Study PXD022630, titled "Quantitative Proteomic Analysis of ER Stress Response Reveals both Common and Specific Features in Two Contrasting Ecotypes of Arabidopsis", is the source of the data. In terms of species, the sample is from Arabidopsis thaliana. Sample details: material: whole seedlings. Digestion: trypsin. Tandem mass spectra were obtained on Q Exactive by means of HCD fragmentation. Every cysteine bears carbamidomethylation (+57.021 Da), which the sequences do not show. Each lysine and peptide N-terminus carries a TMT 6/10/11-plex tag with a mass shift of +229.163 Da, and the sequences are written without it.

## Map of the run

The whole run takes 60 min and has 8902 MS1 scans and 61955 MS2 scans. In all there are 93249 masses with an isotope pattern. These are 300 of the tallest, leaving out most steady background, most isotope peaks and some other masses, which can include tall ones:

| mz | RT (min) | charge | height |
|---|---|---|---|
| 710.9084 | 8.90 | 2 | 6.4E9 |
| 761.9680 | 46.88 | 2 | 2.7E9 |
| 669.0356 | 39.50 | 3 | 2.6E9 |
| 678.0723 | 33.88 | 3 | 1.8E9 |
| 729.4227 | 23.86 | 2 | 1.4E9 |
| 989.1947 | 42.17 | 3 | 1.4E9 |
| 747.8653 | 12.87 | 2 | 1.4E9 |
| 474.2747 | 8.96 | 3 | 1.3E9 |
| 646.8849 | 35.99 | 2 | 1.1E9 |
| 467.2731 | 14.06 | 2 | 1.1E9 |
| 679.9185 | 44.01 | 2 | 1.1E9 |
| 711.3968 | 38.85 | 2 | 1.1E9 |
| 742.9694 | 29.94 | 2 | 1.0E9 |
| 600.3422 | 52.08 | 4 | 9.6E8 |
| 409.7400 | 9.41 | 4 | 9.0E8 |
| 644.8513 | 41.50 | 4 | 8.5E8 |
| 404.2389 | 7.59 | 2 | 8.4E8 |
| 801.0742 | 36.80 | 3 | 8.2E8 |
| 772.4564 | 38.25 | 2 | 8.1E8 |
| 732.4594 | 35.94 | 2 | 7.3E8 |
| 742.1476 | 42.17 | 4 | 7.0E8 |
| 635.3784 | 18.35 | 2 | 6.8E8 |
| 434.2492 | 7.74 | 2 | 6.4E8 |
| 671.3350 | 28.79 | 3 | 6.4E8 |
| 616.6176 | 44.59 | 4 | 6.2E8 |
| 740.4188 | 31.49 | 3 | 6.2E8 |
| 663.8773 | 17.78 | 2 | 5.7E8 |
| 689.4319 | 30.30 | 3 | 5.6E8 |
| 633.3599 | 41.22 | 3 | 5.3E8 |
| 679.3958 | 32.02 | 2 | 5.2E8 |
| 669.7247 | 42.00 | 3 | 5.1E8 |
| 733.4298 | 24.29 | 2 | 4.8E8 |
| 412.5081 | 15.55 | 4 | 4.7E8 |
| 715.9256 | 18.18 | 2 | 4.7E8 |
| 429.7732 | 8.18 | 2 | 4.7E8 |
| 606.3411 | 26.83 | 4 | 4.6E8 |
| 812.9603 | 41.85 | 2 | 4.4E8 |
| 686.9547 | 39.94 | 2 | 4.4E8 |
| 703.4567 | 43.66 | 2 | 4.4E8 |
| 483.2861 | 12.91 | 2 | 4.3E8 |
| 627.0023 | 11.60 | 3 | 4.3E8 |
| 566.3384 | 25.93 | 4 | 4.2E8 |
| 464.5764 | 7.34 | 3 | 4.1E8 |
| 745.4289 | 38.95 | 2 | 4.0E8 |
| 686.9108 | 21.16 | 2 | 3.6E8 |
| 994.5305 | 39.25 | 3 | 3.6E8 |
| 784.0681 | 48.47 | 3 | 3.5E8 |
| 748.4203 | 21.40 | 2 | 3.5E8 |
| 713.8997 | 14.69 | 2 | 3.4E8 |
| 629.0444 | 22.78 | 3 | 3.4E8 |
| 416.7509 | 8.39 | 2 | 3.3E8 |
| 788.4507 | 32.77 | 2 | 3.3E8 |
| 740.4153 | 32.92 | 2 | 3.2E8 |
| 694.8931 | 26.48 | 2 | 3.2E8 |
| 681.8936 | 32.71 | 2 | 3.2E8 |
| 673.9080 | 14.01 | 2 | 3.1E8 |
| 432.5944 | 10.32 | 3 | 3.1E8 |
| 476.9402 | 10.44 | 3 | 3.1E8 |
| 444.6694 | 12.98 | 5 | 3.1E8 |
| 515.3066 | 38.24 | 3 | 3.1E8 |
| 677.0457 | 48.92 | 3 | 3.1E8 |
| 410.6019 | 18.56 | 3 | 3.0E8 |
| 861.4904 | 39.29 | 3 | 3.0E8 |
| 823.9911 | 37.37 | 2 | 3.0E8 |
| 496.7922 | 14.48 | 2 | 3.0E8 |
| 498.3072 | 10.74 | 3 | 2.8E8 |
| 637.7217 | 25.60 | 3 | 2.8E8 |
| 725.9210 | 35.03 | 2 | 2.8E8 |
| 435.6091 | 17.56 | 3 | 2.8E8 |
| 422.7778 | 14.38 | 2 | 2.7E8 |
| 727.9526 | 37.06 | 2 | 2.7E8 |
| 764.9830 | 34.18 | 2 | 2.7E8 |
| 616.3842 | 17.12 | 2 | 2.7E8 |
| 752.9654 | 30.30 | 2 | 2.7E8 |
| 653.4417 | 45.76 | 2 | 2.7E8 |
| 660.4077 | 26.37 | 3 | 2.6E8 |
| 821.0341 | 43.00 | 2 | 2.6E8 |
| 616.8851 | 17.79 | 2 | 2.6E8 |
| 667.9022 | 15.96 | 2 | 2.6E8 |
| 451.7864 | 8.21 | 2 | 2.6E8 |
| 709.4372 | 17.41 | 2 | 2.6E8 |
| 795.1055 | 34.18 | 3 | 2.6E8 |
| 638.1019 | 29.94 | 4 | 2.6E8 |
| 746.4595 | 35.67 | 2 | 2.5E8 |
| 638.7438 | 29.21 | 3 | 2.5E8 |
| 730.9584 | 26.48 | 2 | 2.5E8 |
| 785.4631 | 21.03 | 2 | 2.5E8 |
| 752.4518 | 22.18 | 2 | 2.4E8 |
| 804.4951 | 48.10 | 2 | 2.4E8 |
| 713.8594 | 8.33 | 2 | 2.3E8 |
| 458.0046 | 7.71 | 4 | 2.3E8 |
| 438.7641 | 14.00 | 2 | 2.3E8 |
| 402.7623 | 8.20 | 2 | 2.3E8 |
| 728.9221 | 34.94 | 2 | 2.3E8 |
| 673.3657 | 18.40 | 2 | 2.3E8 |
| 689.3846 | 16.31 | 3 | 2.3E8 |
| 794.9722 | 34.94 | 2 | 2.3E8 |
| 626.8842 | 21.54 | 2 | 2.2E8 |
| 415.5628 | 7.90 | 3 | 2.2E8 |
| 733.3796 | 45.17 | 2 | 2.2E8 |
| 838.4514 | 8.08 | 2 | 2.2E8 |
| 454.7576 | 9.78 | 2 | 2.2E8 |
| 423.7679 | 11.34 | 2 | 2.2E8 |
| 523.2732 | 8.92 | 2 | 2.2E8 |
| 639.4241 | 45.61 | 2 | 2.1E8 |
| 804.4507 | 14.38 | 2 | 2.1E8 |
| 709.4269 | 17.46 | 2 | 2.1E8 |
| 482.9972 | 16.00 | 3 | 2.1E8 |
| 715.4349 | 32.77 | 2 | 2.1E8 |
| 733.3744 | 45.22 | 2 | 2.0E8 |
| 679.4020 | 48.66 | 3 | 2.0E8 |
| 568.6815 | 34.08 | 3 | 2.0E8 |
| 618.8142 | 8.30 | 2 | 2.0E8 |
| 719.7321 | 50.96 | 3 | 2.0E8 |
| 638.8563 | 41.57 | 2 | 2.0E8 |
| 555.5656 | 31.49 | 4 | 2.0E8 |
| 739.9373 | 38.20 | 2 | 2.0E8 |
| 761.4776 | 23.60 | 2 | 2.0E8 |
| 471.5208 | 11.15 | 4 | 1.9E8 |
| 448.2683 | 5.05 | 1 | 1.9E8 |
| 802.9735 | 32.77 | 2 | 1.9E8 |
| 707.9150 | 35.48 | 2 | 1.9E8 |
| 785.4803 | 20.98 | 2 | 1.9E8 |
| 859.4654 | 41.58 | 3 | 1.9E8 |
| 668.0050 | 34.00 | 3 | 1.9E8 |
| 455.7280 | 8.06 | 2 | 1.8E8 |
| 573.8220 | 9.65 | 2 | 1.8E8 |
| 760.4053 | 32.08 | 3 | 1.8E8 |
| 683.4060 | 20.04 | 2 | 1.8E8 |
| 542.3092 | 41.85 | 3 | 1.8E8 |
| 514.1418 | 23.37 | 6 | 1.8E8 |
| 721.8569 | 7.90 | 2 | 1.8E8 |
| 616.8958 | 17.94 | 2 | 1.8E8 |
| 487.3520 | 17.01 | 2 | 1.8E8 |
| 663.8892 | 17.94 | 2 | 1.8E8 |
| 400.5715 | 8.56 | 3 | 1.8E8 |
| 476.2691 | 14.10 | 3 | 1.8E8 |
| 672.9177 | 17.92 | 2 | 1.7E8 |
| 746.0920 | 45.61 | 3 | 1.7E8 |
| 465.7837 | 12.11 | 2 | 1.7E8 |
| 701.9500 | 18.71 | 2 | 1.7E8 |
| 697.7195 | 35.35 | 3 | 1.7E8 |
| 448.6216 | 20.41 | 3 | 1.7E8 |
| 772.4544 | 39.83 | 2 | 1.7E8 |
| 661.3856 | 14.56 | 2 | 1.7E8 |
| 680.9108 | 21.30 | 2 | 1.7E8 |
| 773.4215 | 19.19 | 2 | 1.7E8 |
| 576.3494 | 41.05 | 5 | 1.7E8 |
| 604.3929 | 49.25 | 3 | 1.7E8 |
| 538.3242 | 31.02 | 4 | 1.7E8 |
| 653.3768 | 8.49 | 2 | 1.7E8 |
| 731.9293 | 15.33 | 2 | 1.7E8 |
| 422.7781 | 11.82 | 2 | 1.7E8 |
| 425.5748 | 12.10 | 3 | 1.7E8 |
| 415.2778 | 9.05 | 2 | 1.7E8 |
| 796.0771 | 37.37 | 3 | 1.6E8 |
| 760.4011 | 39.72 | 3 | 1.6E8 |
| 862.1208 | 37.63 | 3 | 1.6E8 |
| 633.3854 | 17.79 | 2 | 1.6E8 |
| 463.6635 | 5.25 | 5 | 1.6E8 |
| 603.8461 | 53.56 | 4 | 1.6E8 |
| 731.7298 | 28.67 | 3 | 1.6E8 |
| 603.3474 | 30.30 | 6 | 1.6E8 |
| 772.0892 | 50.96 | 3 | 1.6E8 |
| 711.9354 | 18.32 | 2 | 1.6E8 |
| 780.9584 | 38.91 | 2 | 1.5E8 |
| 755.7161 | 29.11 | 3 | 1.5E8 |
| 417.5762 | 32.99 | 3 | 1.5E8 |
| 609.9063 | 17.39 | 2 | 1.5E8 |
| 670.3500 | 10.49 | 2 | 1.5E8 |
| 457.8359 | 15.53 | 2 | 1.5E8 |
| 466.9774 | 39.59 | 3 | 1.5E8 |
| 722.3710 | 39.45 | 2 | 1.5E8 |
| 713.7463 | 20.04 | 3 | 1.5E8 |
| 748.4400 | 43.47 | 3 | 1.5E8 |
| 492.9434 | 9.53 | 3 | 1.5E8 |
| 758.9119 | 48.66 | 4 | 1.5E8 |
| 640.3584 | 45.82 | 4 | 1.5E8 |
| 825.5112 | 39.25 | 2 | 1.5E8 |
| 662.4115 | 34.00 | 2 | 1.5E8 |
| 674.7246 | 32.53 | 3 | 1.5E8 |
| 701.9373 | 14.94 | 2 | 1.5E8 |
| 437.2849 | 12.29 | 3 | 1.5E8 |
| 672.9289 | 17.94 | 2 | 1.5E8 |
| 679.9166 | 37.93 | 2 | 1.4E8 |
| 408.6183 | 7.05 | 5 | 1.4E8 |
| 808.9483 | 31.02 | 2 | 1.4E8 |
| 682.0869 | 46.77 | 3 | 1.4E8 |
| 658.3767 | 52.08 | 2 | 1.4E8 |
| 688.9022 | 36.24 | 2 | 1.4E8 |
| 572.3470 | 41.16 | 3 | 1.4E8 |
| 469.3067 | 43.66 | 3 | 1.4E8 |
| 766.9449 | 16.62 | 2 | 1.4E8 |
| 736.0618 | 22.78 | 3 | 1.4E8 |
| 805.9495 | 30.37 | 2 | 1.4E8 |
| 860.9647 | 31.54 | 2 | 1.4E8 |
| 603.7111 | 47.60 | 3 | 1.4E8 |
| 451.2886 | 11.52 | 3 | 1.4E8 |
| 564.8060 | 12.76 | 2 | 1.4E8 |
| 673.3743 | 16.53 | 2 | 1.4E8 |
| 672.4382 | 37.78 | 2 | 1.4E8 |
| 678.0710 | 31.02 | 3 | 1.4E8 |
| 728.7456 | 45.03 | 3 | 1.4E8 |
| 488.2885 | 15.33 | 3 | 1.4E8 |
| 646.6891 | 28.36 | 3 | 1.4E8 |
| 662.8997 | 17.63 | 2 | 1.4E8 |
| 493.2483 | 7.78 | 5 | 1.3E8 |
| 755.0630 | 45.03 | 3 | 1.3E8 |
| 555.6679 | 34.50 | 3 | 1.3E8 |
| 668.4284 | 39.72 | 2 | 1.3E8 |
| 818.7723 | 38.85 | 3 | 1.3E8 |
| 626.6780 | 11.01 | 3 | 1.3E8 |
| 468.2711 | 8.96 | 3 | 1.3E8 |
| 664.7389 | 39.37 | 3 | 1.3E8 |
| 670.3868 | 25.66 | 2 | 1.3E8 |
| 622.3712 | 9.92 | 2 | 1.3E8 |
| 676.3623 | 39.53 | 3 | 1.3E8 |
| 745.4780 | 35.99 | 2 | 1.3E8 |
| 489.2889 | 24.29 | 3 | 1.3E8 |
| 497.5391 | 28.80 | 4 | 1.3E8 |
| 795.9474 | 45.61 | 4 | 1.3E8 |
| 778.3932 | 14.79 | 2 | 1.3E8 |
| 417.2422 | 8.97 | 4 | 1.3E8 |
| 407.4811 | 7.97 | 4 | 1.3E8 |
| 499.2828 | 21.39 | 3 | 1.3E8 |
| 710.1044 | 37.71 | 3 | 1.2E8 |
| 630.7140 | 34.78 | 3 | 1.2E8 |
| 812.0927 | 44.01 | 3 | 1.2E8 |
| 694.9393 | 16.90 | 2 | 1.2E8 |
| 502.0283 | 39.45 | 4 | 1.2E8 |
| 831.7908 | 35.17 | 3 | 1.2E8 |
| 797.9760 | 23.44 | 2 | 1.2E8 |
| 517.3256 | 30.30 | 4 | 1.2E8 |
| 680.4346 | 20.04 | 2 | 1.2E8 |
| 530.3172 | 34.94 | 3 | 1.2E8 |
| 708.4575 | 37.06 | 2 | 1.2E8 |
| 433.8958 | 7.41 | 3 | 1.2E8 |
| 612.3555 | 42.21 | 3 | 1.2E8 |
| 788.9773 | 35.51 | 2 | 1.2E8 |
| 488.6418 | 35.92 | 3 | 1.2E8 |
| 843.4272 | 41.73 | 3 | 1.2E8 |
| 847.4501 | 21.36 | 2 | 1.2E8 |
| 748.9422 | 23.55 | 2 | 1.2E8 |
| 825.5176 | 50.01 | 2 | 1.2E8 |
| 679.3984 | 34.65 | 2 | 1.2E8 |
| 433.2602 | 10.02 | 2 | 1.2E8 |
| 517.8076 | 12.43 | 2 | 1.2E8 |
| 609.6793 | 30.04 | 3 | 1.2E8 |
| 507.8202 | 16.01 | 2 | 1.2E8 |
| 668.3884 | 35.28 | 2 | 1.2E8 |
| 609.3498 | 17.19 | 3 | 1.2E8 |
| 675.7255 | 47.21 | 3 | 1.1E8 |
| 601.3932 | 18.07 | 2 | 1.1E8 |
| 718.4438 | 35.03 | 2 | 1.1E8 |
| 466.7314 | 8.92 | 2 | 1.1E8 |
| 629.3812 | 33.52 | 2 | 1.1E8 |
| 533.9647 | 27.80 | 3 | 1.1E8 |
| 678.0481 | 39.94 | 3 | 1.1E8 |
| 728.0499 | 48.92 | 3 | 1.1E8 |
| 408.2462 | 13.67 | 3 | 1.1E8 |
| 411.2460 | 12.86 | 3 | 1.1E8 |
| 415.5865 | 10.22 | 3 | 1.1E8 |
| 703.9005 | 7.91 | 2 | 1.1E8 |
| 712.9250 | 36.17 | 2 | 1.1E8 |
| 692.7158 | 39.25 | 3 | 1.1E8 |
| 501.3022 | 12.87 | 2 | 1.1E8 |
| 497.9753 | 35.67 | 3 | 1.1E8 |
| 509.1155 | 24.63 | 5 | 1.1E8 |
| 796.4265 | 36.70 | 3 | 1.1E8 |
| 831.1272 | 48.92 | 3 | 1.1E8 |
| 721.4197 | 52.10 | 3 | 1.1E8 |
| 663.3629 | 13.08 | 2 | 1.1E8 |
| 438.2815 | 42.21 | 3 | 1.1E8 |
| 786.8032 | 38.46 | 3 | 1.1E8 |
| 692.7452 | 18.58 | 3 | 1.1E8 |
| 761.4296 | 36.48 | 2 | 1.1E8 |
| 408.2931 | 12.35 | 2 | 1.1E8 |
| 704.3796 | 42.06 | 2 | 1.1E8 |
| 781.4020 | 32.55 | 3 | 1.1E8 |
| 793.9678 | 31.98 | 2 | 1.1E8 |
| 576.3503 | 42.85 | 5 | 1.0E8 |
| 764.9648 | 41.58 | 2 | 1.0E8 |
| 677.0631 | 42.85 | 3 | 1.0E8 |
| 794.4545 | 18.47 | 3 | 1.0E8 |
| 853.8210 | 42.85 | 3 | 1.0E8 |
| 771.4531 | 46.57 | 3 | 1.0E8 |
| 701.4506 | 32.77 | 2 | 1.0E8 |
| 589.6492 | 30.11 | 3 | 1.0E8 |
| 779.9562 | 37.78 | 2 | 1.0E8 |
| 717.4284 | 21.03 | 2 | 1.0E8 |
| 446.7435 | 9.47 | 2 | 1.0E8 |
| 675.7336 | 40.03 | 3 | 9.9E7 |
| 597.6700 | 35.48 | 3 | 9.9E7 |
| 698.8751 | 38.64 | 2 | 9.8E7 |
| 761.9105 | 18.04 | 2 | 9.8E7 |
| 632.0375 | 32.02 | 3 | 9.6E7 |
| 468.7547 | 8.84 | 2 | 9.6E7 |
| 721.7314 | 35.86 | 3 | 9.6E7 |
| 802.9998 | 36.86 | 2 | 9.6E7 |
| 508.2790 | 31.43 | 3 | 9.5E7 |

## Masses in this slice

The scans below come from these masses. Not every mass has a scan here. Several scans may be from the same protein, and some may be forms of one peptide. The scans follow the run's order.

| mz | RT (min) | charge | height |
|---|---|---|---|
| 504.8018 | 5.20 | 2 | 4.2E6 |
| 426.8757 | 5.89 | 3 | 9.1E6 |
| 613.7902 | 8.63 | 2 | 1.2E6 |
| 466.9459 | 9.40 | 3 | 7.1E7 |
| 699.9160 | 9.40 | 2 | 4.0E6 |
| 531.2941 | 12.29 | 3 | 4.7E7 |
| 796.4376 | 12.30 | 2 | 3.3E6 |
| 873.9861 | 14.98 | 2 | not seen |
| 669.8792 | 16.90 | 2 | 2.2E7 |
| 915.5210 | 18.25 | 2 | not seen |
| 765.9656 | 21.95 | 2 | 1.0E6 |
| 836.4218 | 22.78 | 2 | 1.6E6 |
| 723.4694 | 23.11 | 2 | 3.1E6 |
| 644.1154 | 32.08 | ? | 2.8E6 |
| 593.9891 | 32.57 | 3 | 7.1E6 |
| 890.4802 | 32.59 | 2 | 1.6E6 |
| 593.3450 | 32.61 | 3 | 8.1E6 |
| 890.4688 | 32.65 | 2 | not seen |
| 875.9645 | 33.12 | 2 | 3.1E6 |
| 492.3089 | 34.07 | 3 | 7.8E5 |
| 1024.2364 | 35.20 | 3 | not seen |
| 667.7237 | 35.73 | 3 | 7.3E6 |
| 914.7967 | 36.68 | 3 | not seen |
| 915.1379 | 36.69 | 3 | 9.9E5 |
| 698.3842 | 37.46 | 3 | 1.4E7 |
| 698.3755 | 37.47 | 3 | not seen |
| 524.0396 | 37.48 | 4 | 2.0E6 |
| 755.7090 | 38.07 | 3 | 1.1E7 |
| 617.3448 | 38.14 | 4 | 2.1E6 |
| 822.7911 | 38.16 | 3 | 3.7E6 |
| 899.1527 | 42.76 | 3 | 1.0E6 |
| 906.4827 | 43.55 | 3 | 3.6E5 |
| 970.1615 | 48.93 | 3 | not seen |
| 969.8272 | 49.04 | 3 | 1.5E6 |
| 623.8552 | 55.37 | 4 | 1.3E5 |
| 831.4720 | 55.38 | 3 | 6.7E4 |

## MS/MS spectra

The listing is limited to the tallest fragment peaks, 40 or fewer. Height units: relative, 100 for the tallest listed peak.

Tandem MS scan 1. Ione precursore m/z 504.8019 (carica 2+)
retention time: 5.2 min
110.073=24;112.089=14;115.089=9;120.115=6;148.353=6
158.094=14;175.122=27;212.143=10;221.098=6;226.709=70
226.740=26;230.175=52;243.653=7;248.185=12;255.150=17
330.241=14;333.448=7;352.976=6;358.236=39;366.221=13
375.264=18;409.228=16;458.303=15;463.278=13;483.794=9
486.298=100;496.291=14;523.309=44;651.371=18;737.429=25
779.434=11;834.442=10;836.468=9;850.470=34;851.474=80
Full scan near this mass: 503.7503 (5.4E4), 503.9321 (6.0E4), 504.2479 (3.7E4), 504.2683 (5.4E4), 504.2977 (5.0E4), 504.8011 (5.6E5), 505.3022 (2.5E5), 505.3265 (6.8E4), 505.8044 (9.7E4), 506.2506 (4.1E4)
Candidate: QQPPGPR
Posterior probability: 99%
From: La-related protein 6B (LARP6B, O80567)
Identified fragments: imm. R-17 112.089, y1-17 158.094, y1 175.122, whole tag 230.175, y2-17 255.150, a1 330.241, b1 358.236, y4-17 409.228, a2 458.303, b2 486.298, prec-17^2+ 496.291, y5 523.309, y6 651.371, b5 737.429

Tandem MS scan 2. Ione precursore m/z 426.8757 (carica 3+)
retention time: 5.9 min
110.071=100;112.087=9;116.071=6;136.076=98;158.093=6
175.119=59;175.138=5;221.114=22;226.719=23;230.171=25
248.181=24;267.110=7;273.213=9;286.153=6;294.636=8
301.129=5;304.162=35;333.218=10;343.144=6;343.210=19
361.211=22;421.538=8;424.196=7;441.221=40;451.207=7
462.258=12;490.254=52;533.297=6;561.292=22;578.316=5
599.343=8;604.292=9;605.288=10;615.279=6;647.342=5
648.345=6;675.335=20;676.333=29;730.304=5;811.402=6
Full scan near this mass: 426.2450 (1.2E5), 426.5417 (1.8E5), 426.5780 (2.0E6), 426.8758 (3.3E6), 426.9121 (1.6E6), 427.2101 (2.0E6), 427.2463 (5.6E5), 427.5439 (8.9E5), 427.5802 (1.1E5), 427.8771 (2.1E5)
Candidate: MEANYHER
Posterior probability: 90%
From: Saccharopine dehydrogenase NADP binding domain-containing protein (C24_LOCUS23926, A0A5S9Y997)
Identified fragments: imm. H 110.071, imm. R-17 112.087, imm. Y 136.076, y1-17 158.093, y1 175.119, y3^2+ 221.114, whole tag 230.171, internal-HE 267.110, y2-18 286.153, internal-YH 301.129, y2 304.162, a1 333.218, b1 361.211, y3-17 424.196, y3 441.221, a2 462.258, b2 490.254, a3 533.297, b3 561.292, a4 647.342, b4 675.335

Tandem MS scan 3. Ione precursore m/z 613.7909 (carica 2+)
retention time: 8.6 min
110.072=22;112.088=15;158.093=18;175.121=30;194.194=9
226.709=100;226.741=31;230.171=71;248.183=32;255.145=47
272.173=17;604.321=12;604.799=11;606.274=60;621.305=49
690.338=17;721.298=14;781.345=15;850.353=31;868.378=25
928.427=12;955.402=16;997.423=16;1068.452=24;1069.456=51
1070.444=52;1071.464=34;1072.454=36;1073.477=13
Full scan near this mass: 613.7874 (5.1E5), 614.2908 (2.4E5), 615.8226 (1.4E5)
Candidate: FEDCSSPR
Posterior probability: 99%
From: Probable pre-mRNA-splicing factor ATP-dependent RNA helicase DEAH2 (At3g62310, Q9LZQ9)
Identified fragments: imm. R-17 112.088, y1-17 158.093, y1 175.121, whole tag 230.171, y2-17 255.145, y2 272.173, prec-18^2+ 604.799, y5 606.274, b3 621.305, y6 721.298, b4 781.345, y7 850.353, b5 868.378, b6 955.402

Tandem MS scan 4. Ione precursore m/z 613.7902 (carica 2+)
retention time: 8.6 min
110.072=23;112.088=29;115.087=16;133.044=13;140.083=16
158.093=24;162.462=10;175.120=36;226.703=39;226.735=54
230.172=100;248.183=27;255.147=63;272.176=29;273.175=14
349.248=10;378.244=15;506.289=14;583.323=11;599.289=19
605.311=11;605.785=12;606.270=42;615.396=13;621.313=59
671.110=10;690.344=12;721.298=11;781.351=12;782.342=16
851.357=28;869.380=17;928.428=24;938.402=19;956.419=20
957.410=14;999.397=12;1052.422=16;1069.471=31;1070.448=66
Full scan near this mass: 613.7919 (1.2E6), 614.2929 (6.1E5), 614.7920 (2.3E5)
The same precursor as scan 3 and at about the same time. Shared peaks include scan 3's b3, b4, y1, y2, y5 and y6.
Candidate: FEDCSSPR
Posterior probability: 99%
From: Probable pre-mRNA-splicing factor ATP-dependent RNA helicase DEAH2 (At3g62310, Q9LZQ9)
Identified fragments: imm. R-17 112.088, imm. C(cam) 133.044, y1-17 158.093, y1 175.120, whole tag 230.172, y2-17 255.147, y2 272.176, a1 349.248, b2 506.289, y5 606.270, b3 621.313, y6 721.298, b4 781.351

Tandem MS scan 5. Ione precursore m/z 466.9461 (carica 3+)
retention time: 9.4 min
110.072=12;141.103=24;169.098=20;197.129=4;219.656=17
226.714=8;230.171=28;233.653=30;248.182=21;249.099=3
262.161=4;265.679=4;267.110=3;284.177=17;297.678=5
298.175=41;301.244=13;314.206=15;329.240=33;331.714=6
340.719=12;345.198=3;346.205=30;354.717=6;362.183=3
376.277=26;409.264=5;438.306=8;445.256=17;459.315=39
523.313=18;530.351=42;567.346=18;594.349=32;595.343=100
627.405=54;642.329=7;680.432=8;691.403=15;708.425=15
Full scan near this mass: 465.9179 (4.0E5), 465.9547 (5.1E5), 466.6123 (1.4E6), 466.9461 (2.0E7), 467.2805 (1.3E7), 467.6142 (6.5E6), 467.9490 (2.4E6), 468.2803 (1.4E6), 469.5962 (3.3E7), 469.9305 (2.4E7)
Candidate: VHEIPAM[+15.9949]K
Posterior probability: 99%
From: Large ribosomal subunit protein eL18y (RPL18B, P42791) (or a close relative)
Identified fragments: imm. H 110.072, internal-PA-28 141.103, internal-PA 169.098, whole tag 230.171, b2^2+ 233.653, internal-HE-18 249.099, y2^2+ 262.161, y3-64^2+ 265.679, internal-HE 267.110, y3^2+ 297.678, b3^2+ 298.175, a1 301.244, y4-64^2+ 314.206, b1 329.240, y4^2+ 346.205, b4^2+ 354.717, y1 376.277, a2 438.306, y2-64 459.315, y2 523.313, y3-64 530.351, a3 567.346, y3 594.349, b3 595.343, y4-64 627.405, a4 680.432, y4 691.403, b4 708.425

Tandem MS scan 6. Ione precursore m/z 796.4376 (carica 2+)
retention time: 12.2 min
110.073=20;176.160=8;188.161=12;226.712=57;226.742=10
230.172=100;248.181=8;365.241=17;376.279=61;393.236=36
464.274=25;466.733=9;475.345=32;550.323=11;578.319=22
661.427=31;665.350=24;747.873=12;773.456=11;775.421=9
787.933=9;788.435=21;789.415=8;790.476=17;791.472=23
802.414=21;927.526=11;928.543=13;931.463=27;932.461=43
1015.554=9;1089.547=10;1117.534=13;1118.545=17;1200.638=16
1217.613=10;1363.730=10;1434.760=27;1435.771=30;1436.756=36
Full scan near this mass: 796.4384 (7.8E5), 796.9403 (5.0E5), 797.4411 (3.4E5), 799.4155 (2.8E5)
Candidate: YANSHEWVK
Posterior probability: 90%
From: Glycine cleavage system H protein 3, mitochondrial (GDH3, Q9LQL0) (or a close relative)
Identified fragments: imm. H 110.073, whole tag 230.172, a1 365.241, y1 376.279, b1 393.236, b2 464.274, y2 475.345, a3 550.323, b3 578.319, y3 661.427, b4 665.350, y4-17 773.456, prec-17^2+ 787.933, y4 790.476, b5 802.414, y5 927.526, b6 931.463, a7 1089.547, b7 1117.534

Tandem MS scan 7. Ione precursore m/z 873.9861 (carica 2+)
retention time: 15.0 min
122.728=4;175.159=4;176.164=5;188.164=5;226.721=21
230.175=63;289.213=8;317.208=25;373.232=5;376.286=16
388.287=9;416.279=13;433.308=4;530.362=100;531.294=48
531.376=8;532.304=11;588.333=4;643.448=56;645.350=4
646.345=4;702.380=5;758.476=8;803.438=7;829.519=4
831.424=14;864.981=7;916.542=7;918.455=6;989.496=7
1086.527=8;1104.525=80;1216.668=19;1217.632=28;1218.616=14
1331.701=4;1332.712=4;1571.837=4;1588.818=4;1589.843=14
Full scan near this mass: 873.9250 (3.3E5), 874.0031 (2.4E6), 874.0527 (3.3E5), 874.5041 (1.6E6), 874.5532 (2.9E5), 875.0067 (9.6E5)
Candidate: SVDGGGESADLPGK
Posterior probability: 99%
From: Ras-related protein RABA1a (RABA1A, P28185)
Identified fragments: whole tag 230.175, a1 289.213, b1 317.208, y1 376.286, a2 388.287, b2 416.279, y2 433.308, y3 530.362, b4 588.333, y4 643.448, b5 645.350, b6 702.380, y5 758.476, a7 803.438, y6 829.519, b7 831.424, prec-18^2+ 864.981, y7 916.542, b8 918.455, b9 989.496, b10-18 1086.527, b10 1104.525, y11 1216.668, y12 1331.701, y12 isotope 1332.712

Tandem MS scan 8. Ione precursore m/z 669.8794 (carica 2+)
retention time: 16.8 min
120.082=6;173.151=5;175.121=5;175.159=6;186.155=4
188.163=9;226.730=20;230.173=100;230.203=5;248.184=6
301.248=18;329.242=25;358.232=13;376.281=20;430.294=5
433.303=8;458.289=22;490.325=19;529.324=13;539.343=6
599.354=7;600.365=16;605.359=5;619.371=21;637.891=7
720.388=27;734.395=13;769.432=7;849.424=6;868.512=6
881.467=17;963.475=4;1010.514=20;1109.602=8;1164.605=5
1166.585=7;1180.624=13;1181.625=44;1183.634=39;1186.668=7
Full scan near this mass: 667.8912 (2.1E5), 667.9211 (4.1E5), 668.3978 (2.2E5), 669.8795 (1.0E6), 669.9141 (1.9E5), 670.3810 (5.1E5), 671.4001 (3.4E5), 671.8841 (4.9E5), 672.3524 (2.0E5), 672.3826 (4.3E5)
Candidate: VEFDEGGK
Posterior probability: 99%
From: Guanosine nucleotide diphosphate dissociation inhibitor 2 (GDI2, O24653)
Identified fragments: imm. F 120.082, whole tag 230.173, a1 301.248, b1 329.242, y1 376.281, a2 430.294, y2 433.303, b2 458.289, y3 490.325, b3 605.359, y4 619.371, b4 720.388, y5 734.395, b5 849.424, y6 881.467, b7 963.475, y7 1010.514

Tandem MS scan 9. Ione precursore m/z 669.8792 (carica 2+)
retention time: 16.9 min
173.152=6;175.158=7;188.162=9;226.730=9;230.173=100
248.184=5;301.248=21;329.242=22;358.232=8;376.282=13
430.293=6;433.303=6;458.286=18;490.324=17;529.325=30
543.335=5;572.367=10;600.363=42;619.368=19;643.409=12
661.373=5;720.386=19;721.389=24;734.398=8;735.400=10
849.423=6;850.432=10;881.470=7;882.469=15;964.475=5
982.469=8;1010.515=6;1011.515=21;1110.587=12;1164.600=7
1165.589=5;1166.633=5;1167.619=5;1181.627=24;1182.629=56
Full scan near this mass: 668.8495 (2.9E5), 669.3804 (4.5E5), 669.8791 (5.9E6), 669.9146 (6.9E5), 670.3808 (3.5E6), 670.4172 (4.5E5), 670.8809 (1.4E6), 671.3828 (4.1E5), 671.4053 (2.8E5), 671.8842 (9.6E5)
The same precursor as scan 8 and at about the same time. Recurring here: scan 8's b5, y1, y2, y3, y4, y5, y6 and y7.
Candidate: VEFDEGGK
Posterior probability: 99%
From: Guanosine nucleotide diphosphate dissociation inhibitor 2 (GDI2, O24653)
Identified fragments: whole tag 230.173, a1 301.248, b1 329.242, y1 376.282, a2 430.293, y2 433.303, b2 458.286, y3 490.324, y4 619.368, b4 720.386, y5 734.398, b5 849.423, y6 881.470, y7 1010.515

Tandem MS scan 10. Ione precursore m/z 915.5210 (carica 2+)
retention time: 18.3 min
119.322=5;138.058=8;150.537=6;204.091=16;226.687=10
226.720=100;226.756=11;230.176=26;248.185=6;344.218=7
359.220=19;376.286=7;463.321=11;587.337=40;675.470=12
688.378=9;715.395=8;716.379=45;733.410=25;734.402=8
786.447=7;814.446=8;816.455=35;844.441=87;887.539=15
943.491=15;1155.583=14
Candidate: GGVGGEQEPDLVSK
Posterior probability: 90%
From: La-related protein 6B (LARP6B, O80567)
Identified fragments: whole tag 230.176, b2 344.218, y1 376.286, y2 463.321, y4 675.470, a7 786.447, b7 814.446, y6 887.539, b8 943.491, b10 1155.583

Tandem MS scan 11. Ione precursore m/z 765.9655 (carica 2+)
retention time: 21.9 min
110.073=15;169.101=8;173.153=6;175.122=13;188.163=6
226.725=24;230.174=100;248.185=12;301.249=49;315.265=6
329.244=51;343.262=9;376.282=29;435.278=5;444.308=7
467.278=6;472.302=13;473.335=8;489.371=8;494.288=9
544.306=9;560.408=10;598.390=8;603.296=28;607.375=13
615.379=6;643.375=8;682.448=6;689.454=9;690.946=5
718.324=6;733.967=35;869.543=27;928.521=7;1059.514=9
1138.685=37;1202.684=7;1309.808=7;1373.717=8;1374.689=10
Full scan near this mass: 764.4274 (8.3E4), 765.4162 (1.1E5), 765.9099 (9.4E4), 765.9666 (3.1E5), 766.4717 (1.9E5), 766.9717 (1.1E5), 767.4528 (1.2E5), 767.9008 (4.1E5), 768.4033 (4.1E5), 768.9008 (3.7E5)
Candidate: VPATPM[+15.9949]EALK
Posterior probability: 99%
From: Guanosine nucleotide diphosphate dissociation inhibitor 2 (GDI2, O24653) (or a close relative)
Identified fragments: whole tag 230.174, a1 301.249, b1 329.244, y1 376.282, y6-64^2+ 435.278, y6^2+ 467.278, y2 489.371, y8-18^2+ 544.306, y3 560.408, b4 598.390, y4 689.454, prec-64^2+ 733.967, y6-64 869.543, y9-64 1138.685, y9 1202.684

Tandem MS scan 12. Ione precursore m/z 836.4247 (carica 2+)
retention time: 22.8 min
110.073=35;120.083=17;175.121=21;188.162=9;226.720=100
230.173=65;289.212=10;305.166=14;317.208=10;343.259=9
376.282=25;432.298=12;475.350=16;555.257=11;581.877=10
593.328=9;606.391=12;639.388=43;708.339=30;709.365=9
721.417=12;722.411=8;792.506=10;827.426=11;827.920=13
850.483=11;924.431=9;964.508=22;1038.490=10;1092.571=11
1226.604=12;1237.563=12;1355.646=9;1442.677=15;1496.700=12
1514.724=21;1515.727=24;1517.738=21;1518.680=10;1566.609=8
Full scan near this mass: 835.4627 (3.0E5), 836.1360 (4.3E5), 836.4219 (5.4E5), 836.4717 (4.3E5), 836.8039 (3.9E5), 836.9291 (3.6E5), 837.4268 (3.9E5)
Candidate: SEFDESNAQIFR
Posterior probability: 99%
From: Dbj|BAA83359.1 (At5g52180, Q9LTK2)
Identified fragments: imm. F 120.083, y1 175.121, whole tag 230.173, a1 289.212, y2-17 305.166, b1 317.208, b3 593.328, b4 708.339, prec-18^2+ 827.426, prec-17^2+ 827.920, b6 924.431, y8 964.508, b7 1038.490, y10 1226.604, b9 1237.563, y11 1355.646

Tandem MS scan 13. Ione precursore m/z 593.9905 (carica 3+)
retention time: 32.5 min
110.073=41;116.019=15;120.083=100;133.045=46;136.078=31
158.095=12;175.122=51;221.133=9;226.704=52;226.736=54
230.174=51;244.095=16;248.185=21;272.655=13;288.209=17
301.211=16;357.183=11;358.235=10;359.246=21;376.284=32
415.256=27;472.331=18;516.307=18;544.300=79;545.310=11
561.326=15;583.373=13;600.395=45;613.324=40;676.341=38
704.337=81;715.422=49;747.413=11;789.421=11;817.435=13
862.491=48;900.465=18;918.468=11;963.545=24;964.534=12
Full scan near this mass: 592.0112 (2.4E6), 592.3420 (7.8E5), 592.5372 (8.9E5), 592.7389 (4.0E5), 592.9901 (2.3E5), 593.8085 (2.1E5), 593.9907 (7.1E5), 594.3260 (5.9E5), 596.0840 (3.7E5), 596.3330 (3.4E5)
Candidate: AGGECLTFDQLALR
Posterior probability: 99%
From: Large ribosomal subunit protein eL18y (RPL18B, P42791) (or a close relative)
Identified fragments: imm. F 120.083, imm. C(cam) 133.045, y1-17 158.095, y1 175.122, whole tag 230.174, internal-DQ 244.095, y2 288.209, b1 301.211, internal-DQL 357.183, b2 358.235, y3 359.246, b3 415.256, y4 472.331, a4 516.307, b4 544.300, b4 isotope 545.310, y5-17 583.373, y5 600.395, a5 676.341, b5 704.337, y6 715.422, y7 862.491, b7-18 900.465, b7 918.468, y8 963.545, y8 isotope 964.534

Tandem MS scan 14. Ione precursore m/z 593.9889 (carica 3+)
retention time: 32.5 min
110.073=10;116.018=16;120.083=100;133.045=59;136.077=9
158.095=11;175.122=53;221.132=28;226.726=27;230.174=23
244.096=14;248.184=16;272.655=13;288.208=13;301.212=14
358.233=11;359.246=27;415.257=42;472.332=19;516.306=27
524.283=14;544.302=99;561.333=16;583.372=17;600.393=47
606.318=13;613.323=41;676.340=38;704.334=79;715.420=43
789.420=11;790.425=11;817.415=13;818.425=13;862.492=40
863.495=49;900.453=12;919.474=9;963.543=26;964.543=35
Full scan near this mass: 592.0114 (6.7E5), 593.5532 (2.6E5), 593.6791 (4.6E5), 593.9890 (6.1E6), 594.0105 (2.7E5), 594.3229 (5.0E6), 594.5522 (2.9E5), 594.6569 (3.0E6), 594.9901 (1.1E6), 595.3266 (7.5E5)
Same precursor as scan 13 and at about the same time. Recurring here: that scan's y1, y2, y3, y4, y5, y6, y7 and y8.
Candidate: AGGECLTFDQLALR
Posterior probability: 99%
From: Large ribosomal subunit protein eL18y (RPL18B, P42791) (or a close relative)
Identified fragments: imm. F 120.083, imm. C(cam) 133.045, y1-17 158.095, y1 175.122, whole tag 230.174, internal-DQ 244.096, y2 288.208, b1 301.212, b2 358.233, y3 359.246, b3 415.257, y4 472.332, a4 516.306, b4 544.302, y5 600.393, a5 676.340, b5 704.334, y6 715.420, a6 789.420, a6 isotope 790.425, b6 817.415, b6 isotope 818.425, y7 862.492, b7-18 900.453, y8 963.543

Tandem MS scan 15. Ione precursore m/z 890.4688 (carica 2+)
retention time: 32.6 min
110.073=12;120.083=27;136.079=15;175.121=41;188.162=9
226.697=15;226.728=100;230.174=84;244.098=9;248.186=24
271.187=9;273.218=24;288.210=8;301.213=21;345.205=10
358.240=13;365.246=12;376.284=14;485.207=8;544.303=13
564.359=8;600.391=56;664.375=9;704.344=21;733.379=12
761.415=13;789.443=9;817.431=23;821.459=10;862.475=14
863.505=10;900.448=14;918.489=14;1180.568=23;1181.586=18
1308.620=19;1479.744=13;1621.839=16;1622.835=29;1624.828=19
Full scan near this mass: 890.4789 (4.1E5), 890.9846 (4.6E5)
Same neutral mass as scan 14, at another charge and at about the same time. Recurring here: that scan's b2, b4, b5, b6, y1, y2, y5 and y7.
Candidate: AGGECLTFDQLALR
Posterior probability: 90%
From: Large ribosomal subunit protein eL18y (RPL18B, P42791) (or a close relative)
Identified fragments: imm. F 120.083, y1 175.121, whole tag 230.174, internal-DQ 244.098, y2-17 271.187, a1 273.218, y2 288.210, b1 301.213, b2 358.240, b4 544.303, y5 600.391, b5 704.344, b6 817.431, y7 862.475, b7-18 900.448, b7 918.489, b9 1180.568, b9 isotope 1181.586, b10 1308.620, y13 1479.744

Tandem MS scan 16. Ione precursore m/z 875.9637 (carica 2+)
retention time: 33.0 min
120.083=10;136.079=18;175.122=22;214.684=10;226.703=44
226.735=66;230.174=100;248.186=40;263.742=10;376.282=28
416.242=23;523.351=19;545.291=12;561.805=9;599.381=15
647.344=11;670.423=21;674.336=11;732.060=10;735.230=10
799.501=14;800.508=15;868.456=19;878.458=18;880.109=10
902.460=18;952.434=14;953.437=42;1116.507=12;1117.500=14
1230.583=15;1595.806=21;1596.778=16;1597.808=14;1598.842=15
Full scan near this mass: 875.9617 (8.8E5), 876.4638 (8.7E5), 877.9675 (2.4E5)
Candidate: ADEEYDYLFK
Posterior probability: 99%
From: Ras-related protein RABA1a (RABA1A, P28185)
Identified fragments: imm. F 120.083, imm. Y 136.079, whole tag 230.174, y1 376.282, b2 416.242, y2 523.351, b3 545.291, b4 674.336, y4 799.501, y4 isotope 800.508, b6 952.434

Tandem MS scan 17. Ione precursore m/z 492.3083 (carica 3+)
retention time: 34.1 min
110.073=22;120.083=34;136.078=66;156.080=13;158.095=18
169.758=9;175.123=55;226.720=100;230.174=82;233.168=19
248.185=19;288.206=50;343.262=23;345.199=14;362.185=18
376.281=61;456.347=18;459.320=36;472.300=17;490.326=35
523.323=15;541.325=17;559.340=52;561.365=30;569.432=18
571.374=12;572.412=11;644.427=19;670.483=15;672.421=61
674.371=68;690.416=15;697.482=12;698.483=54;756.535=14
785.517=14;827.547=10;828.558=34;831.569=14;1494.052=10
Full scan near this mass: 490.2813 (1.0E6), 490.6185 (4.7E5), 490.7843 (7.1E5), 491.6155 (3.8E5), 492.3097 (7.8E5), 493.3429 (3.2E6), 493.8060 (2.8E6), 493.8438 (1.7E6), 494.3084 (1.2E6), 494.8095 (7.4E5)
Candidate: LESLLEANK
Posterior probability: 99%
From: At1g26520 (At1g26520, Q500W8)
Identified fragments: whole tag 230.174, b1 343.262, y1 376.281, b2 472.300, y2 490.326, b3-18 541.325, b3 559.340, y3 561.365, a4 644.427, b4 672.421, y4 690.416, b5 785.517

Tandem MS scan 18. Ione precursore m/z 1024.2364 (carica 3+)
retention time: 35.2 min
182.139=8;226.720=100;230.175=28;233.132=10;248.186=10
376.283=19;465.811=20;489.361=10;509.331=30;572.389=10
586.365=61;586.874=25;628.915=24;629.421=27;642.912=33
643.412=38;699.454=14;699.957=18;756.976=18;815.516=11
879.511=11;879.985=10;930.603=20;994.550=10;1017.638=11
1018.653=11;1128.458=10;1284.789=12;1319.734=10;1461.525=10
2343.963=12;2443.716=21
Candidate: KLTESPGLIN[+0.9840]SSPYEDGWM[+15.9949]IK picked at isotope +1
Posterior probability: 85%
Other candidates: KLTESPGLINSSPYEDGWM[+15.9949]IK picked at isotope +2 (confidence 5%)
From: Glycine cleavage system H protein 3, mitochondrial (GDH3, Q9LQL0) (or a close relative)
Identified fragments under the best match: whole tag 230.175, y1 376.283, b4^2+ 465.811, y2 489.361, b5^2+ 509.331, b7^2+ 586.365, b7^2+ isotope 586.874, b8^2+ 642.912, b8^2+ isotope 643.412, b9^2+ 699.454, b9^2+ isotope 699.957, b10^2+ 756.976, y5-64 815.516, y5 879.511, b4 930.603, y6 994.550, b5 1017.638, b5 isotope 1018.653, b8 1284.789

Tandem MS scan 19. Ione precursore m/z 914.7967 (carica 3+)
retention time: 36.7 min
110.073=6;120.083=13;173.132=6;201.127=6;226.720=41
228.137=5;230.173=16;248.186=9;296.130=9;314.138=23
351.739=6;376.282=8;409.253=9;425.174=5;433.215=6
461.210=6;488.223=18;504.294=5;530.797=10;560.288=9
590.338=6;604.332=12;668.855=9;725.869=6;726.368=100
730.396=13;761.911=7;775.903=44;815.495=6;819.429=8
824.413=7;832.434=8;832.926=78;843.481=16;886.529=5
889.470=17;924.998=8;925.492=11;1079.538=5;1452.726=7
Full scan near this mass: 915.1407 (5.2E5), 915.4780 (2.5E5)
Candidate: KDDNEFEDVNIAQPTDFSLS
Posterior probability: 99%
From: Ubiquitin-like domain-containing protein (C24_LOCUS25902, A0A5S9YEY4)
Identified fragments: imm. F 120.083, y2-18 201.127, internal-NI 228.137, whole tag 230.173, internal-PTD-18 296.130, internal-PTD 314.138, b2^2+ 351.739, b3^2+ 409.253, internal-PTDF 461.210, b5^2+ 530.797, b6^2+ 604.332, b7^2+ 668.855, b8^2+ 726.368, b9^2+ 775.903, b10-17^2+ 824.413, b10^2+ 832.926, b11^2+ 889.470, b12^2+ 924.998, b12^2+ isotope 925.492

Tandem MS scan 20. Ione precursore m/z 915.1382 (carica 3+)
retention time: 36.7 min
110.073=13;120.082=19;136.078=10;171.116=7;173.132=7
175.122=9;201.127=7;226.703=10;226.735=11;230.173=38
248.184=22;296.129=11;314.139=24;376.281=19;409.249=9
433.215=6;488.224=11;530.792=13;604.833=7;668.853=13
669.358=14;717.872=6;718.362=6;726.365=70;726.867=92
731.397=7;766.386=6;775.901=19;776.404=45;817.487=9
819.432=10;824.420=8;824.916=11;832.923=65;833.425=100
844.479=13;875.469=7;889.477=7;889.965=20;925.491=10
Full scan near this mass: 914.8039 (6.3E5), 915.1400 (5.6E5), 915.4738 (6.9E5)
Candidate: KDDNEFEDVNIAQPTDFSLS picked at isotope +1
Posterior probability: 25%
Other candidates: KDDN[+0.9840]EFEDVNIAQPTDFSLS (confidence 25%); KDDNEFEDVN[+0.9840]IAQPTDFSLS (confidence 25%); anything else (confidence 25%)
From: Ubiquitin-like domain-containing protein (C24_LOCUS25902, A0A5S9YEY4), if the peptide is right
Identified fragments under the best match: imm. F 120.082, y2-18 201.127, whole tag 230.173, internal-PTD-18 296.129, internal-PTD 314.139, b3^2+ 409.249, b5^2+ 530.792, b7^2+ 668.853, b7^2+ isotope 669.358, b8^2+ 726.365, b8^2+ isotope 726.867, y7 766.386, b9^2+ 775.901, b9^2+ isotope 776.404, b3 817.487, b10-17^2+ 824.420, b10-17^2+ isotope 824.916, b10^2+ 832.923, b10^2+ isotope 833.425, b11^2+ 889.477, b11^2+ isotope 889.965

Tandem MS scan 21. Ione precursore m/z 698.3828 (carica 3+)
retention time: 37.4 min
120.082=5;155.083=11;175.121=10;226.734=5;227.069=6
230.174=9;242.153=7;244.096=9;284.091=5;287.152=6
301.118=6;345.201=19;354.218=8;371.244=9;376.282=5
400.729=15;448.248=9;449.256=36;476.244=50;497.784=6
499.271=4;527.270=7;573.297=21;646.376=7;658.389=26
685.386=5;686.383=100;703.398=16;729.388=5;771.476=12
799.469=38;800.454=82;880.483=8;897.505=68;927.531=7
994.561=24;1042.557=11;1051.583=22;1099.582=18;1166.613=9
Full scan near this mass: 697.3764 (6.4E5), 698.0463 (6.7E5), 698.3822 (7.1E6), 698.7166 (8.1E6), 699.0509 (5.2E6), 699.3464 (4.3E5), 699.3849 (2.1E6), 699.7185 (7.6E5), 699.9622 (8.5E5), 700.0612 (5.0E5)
Candidate: DMPLLQDGPPPGGFAPVR
Posterior probability: 99%
From: NADH dehydrogenase [ubiquinone] 1 alpha subcomplex subunit 13-A (MEE4, Q8RWA7) (or a close relative)
Identified fragments: imm. F 120.082, internal-GP 155.083, y1 175.121, whole tag 230.174, internal-LQ 242.153, internal-QD 244.096, internal-QDG 301.118, b1 345.201, y3-17 354.218, y3 371.244, y8^2+ 400.729, a2 448.248, y9^2+ 449.256, b2 476.244, y10^2+ 497.784, internal-PPGGFA 527.270, b3 573.297, y6 646.376, a4 658.389, b4 686.383, y7 703.398, a5 771.476, b5 799.469, y8 800.454, y9-17 880.483, y9 897.505, b6 927.531, y10 994.561, b7 1042.557, y11 1051.583, b8 1099.582, y12 1166.613

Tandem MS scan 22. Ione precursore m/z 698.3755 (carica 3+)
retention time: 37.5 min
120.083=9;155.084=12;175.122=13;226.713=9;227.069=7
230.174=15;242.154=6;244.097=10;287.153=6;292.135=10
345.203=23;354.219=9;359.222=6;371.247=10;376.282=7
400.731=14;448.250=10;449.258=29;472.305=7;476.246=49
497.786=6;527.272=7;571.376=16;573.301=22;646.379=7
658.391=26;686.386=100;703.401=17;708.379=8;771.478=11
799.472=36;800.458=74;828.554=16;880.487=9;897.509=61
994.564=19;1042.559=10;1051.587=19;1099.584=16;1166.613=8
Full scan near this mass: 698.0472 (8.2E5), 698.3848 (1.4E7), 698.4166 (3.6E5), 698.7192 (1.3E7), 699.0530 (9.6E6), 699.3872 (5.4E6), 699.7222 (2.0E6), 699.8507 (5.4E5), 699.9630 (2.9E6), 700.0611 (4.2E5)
Same precursor as scan 21 and at about the same time. Recurring here: scan 21's y8, y8^2+, y9, y9^2+, y10, y10^2+, y11 and y12.
Candidate: DMPLLQDGPPPGGFAPVR
Posterior probability: 90%
From: NADH dehydrogenase [ubiquinone] 1 alpha subcomplex subunit 13-A (MEE4, Q8RWA7) (or a close relative)
Identified fragments: imm. F 120.083, internal-GP 155.084, y1 175.122, whole tag 230.174, internal-LQ 242.154, internal-QD 244.097, b1 345.203, y3-17 354.219, y3 371.247, y8^2+ 400.731, a2 448.250, y9^2+ 449.258, b2 476.246, y10^2+ 497.786, internal-PPGGFA 527.272, b3 573.301, y6 646.379, a4 658.391, b4 686.386, y7 703.401, a5 771.478, b5 799.472, y8 800.458, y9-17 880.487, y9 897.509, y10 994.564, b7 1042.559, y11 1051.587, b8 1099.584, y12 1166.613

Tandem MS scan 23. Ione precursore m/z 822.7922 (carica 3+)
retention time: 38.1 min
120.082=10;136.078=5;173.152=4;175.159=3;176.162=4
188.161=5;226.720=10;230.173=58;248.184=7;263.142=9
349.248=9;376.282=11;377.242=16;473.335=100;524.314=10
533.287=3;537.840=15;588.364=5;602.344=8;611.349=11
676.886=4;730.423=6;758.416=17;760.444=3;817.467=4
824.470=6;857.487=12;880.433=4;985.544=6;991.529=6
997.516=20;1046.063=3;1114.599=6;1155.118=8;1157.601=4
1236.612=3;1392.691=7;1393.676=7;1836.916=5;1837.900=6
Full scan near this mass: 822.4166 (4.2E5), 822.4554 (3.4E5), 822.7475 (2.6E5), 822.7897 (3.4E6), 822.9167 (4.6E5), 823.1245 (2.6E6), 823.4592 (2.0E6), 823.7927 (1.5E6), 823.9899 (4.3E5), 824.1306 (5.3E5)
Candidate: FFSFVQEYDEKDPK
Posterior probability: 99%
From: Guanosine nucleotide diphosphate dissociation inhibitor 2 (GDI2, O24653)
Identified fragments: imm. F 120.082, imm. Y 136.078, whole tag 230.173, a1 349.248, y1 376.282, b1 377.242, y2 473.335, b2 524.314, y5^2+ 537.840, y3 588.364, internal-DEK 602.344, b3 611.349, y7^2+ 676.886, a4 730.423, b4 758.416, b5 857.487, b6 985.544, b12^2+ 997.516, b7 1114.599, b9 1392.691, b9 isotope 1393.676

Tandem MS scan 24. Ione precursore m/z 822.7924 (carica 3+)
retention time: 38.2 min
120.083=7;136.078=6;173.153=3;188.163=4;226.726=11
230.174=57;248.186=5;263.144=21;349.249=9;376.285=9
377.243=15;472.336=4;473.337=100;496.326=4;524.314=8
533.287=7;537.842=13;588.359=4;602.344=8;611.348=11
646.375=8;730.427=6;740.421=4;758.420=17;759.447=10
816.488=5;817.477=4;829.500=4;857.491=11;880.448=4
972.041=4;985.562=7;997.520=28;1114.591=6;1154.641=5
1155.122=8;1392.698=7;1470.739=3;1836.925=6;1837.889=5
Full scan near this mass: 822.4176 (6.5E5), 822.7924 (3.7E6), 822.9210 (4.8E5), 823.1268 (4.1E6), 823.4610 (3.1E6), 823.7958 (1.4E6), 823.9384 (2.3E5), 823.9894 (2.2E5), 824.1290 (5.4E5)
The same precursor as scan 23 and at about the same time. Shared peaks include scan 23's b6, b7, b9, b12^2+, y1, y2, y3 and y5^2+.
Candidate: FFSFVQEYDEKDPK
Posterior probability: 99%
From: Guanosine nucleotide diphosphate dissociation inhibitor 2 (GDI2, O24653)
Identified fragments: imm. F 120.083, imm. Y 136.078, whole tag 230.174, a1 349.249, y1 376.285, b1 377.243, y2 473.337, a2 496.326, b2 524.314, y5^2+ 537.842, y3 588.359, internal-DEK 602.344, b3 611.348, a4 730.427, b4-18 740.421, b4 758.420, a5 829.500, b5 857.491, y12^2+ 972.041, b6 985.562, b12^2+ 997.520, b7 1114.591, b9 1392.698

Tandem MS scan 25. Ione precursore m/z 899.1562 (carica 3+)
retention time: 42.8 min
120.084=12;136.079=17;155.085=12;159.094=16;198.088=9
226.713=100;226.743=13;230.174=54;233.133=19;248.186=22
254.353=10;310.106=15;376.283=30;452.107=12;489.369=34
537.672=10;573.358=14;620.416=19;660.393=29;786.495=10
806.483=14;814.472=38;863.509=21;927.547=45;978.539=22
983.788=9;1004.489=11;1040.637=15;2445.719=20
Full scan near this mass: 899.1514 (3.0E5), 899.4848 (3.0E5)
Candidate: LTESPGLINSSPYEDGWMIK
Posterior probability: 99%
From: Glycine cleavage system H protein 3, mitochondrial (GDH3, Q9LQL0) (or a close relative)
Identified fragments: imm. Y 136.079, internal-PG 155.085, imm. W 159.094, whole tag 230.174, y1 376.283, y2 489.369, b3 573.358, y3 620.416, b4 660.393, y4 806.483, b6 814.472, y5 863.509, b7 927.547, y6 978.539, b8 1040.637

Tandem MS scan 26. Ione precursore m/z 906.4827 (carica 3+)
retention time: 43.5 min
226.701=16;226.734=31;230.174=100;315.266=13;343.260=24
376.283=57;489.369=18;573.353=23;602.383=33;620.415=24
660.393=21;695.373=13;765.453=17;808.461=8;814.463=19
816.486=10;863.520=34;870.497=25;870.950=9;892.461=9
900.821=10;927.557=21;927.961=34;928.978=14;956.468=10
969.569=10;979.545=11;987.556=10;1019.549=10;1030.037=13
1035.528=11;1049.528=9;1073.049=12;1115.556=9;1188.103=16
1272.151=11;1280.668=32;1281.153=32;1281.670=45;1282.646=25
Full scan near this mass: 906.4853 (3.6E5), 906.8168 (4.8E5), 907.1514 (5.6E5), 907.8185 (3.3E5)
Candidate: LTESPGLINSSPYEDGWMIK and a sodium ion in place of a proton (+21.982 Da), position not fixed by the fragments
Posterior probability: 40%
Other candidates: anything else (confidence 60%)
From: Glycine cleavage system H protein 3, mitochondrial (GDH3, Q9LQL0) (or a close relative), if the peptide is right
Identified fragments: whole tag 230.174, a1 315.266, b1 343.260, y1 376.283, y2 489.369, b3 573.353, y3 620.415, b4 660.393, b6 814.463, y5 863.520, prec-17^3+ 900.821, b7 927.557, y17^2+ 1073.049, y19^2+ 1188.103

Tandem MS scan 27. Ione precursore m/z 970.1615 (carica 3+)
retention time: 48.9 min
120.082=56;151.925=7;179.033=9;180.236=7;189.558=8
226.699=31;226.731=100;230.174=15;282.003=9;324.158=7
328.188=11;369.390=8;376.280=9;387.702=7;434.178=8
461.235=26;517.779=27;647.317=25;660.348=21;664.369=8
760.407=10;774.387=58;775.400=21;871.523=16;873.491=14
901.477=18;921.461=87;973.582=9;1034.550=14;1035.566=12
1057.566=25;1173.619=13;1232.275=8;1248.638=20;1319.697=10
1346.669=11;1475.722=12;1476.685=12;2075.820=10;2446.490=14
Candidate: AETENFLVDAIESSDSPLLGNETAR picked at isotope +1
Posterior probability: 99%
From: Cationic amino acid transporter 4, vacuolar (CAT4, Q8W4K3)
Identified fragments: imm. F 120.082, whole tag 230.174, y6^2+ 324.158, internal-LVD 328.188, y6 647.317, b4 660.348, y7 760.407, b5 774.387, b5 isotope 775.400, y8 873.491, b6 921.461, b7 1034.550, b7 isotope 1035.566, y10 1057.566, b9 1248.638, b10 1319.697, y13 1346.669, y14 1475.722

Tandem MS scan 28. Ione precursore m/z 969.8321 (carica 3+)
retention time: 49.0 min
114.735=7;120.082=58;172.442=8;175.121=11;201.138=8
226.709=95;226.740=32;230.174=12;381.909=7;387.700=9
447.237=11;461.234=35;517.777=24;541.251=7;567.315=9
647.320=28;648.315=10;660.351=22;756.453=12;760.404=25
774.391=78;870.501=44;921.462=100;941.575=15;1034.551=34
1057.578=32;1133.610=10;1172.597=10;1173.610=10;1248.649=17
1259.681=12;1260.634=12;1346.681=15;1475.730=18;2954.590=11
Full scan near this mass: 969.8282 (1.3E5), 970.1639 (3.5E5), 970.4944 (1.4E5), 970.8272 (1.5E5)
Candidate: AETENFLVDAIESSDSPLLGNETAR
Posterior probability: 99%
From: Cationic amino acid transporter 4, vacuolar (CAT4, Q8W4K3)
Identified fragments: imm. F 120.082, y1 175.121, whole tag 230.174, y6 647.320, y6 isotope 648.315, b4 660.351, y7 760.404, b5 774.391, b6 921.462, b7 1034.551, y10 1057.578, b8 1133.610, y11 1172.597, y11 isotope 1173.610, b9 1248.649, y13 1346.681, y14 1475.730

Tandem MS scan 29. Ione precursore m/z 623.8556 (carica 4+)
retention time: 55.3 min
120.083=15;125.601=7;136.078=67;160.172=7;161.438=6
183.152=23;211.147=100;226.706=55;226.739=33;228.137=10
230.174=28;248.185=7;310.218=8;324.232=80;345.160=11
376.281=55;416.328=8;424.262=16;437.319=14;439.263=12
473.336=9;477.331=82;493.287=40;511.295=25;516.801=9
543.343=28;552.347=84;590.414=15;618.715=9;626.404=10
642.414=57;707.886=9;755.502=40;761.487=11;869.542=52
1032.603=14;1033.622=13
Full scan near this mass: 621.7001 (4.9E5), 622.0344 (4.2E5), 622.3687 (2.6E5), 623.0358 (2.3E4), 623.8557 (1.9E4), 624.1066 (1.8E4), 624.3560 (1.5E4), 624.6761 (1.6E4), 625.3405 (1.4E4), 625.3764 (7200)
Candidate: ALEVLNYLGALDDDGNLTK
Posterior probability: 99%
From: Probable pre-mRNA-splicing factor ATP-dependent RNA helicase DEAH2 (At3g62310, Q9LZQ9)
Identified fragments: imm. Y 136.078, whole tag 230.174, y1 376.281, y2 477.331, b3 543.343, y3 590.414, b4 642.414, b5 755.502, y5 761.487, b6 869.542, b7 1032.603, b7 isotope 1033.622

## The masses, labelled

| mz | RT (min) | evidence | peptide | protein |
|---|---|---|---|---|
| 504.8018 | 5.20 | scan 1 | QQPPGPR | LARP6B |
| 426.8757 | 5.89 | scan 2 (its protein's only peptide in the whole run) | MEANYHER | Saccharopine dehydrogenase NADP binding domain-containing protein (A0A5S9Y997) (rests on one peptide) |
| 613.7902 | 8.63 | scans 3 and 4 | FEDCSSPR | At3g62310 |
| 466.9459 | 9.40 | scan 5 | VHEIPAM[+15.9949]K | RPL18B (or a close relative) |
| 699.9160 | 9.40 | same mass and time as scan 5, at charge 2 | VHEIPAM[+15.9949]K | RPL18B (or a close relative) |
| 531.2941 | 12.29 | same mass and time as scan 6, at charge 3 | YANSHEWVK | GDH3 (or a close relative) |
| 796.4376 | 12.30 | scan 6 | YANSHEWVK | GDH3 (or a close relative) |
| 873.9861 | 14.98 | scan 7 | SVDGGGESADLPGK | RABA1A |
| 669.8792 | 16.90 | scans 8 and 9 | VEFDEGGK | GDI2 |
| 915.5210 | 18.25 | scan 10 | GGVGGEQEPDLVSK | LARP6B |
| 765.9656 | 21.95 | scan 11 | VPATPM[+15.9949]EALK | GDI2 (or a close relative) |
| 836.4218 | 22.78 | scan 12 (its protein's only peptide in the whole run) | SEFDESNAQIFR | Dbj|BAA83359.1 (Q9LTK2) (rests on one peptide) |
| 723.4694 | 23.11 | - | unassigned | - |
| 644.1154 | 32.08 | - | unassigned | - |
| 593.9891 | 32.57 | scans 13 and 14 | AGGECLTFDQLALR | RPL18B (or a close relative) |
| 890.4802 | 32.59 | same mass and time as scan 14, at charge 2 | AGGECLTFDQLALR | RPL18B (or a close relative) |
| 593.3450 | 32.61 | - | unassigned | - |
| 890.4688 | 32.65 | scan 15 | AGGECLTFDQLALR | RPL18B (or a close relative) |
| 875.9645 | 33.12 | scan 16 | ADEEYDYLFK | RABA1A |
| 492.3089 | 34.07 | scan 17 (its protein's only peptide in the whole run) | LESLLEANK | At1g26520 (Q500W8) (rests on one peptide) |
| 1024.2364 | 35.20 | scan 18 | KLTESPGLIN[+0.9840]SSPYEDGWM[+15.9949]IK picked at isotope +1 | GDH3 (or a close relative) |
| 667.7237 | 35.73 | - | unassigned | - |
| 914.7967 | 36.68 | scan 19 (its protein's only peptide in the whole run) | KDDNEFEDVNIAQPTDFSLS | Ubiquitin-like domain-containing protein (A0A5S9YEY4) (rests on one peptide) |
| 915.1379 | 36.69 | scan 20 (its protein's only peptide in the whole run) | KDDNEFEDVNIAQPTDFSLS picked at isotope +1 (only a guess) | Ubiquitin-like domain-containing protein (A0A5S9YEY4), if the peptide is right (rests on one peptide) |
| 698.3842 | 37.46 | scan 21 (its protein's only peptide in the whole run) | DMPLLQDGPPPGGFAPVR | MEE4 (or a close relative) (rests on one peptide) |
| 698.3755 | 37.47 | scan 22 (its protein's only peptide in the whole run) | DMPLLQDGPPPGGFAPVR | MEE4 (or a close relative) (rests on one peptide) |
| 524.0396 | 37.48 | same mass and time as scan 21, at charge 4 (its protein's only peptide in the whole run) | DMPLLQDGPPPGGFAPVR | MEE4 (or a close relative) (rests on one peptide) |
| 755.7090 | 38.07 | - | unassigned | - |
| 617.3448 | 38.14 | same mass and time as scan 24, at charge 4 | FFSFVQEYDEKDPK | GDI2 |
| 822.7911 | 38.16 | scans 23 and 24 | FFSFVQEYDEKDPK | GDI2 |
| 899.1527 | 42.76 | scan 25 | LTESPGLINSSPYEDGWMIK | GDH3 (or a close relative) |
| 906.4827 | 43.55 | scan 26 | LTESPGLINSSPYEDGWMIK + a sodium ion in place of a proton (+21.982 Da) (site open) (only a guess) | GDH3 (or a close relative), if the peptide is right |
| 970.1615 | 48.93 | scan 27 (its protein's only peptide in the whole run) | AETENFLVDAIESSDSPLLGNETAR picked at isotope +1 | CAT4 (rests on one peptide) |
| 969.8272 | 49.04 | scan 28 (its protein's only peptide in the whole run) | AETENFLVDAIESSDSPLLGNETAR | CAT4 (rests on one peptide) |
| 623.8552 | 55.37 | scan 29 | ALEVLNYLGALDDDGNLTK | At3g62310 |
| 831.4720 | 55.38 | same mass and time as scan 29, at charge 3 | ALEVLNYLGALDDDGNLTK | At3g62310 |

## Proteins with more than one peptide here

- Scans 1 and 10: 2 peptides of La-related protein 6B (LARP6B, O80567). These scans cover residues 144-157 and 518-524 of its 545 residues.
- Scans 3, 4 and 29: 2 peptides of Probable pre-mRNA-splicing factor ATP-dependent RNA helicase DEAH2 (At3g62310, Q9LZQ9). These scans cover residues 150-157 and 466-484 of its 726 residues.
- Scans 5, 13, 14 and 15: 2 peptides of Large ribosomal subunit protein eL18y (RPL18B, P42791). These scans cover residues 91-98 and 115-128 of its 187 residues. Each could also come from a close relative.
- Scans 6, 18 and 25: 3 peptides of Glycine cleavage system H protein 3, mitochondrial (GDH3, Q9LQL0). These scans cover residues 44-52 and 117-137 of its 166 residues. Each could also come from a close relative. Scan 26 may belong here too.
- Scans 7 and 16: 2 peptides of Ras-related protein RABA1a (RABA1A, P28185). These scans cover residues 6-15 and 182-195 of its 216 residues.
- Scans 8, 9, 11, 23 and 24: 3 peptides of Guanosine nucleotide diphosphate dissociation inhibitor 2 (GDI2, O24653). These scans cover residues 118-127, 142-155 and 258-265 of its 444 residues. 1 of the peptides could also come from a close relative.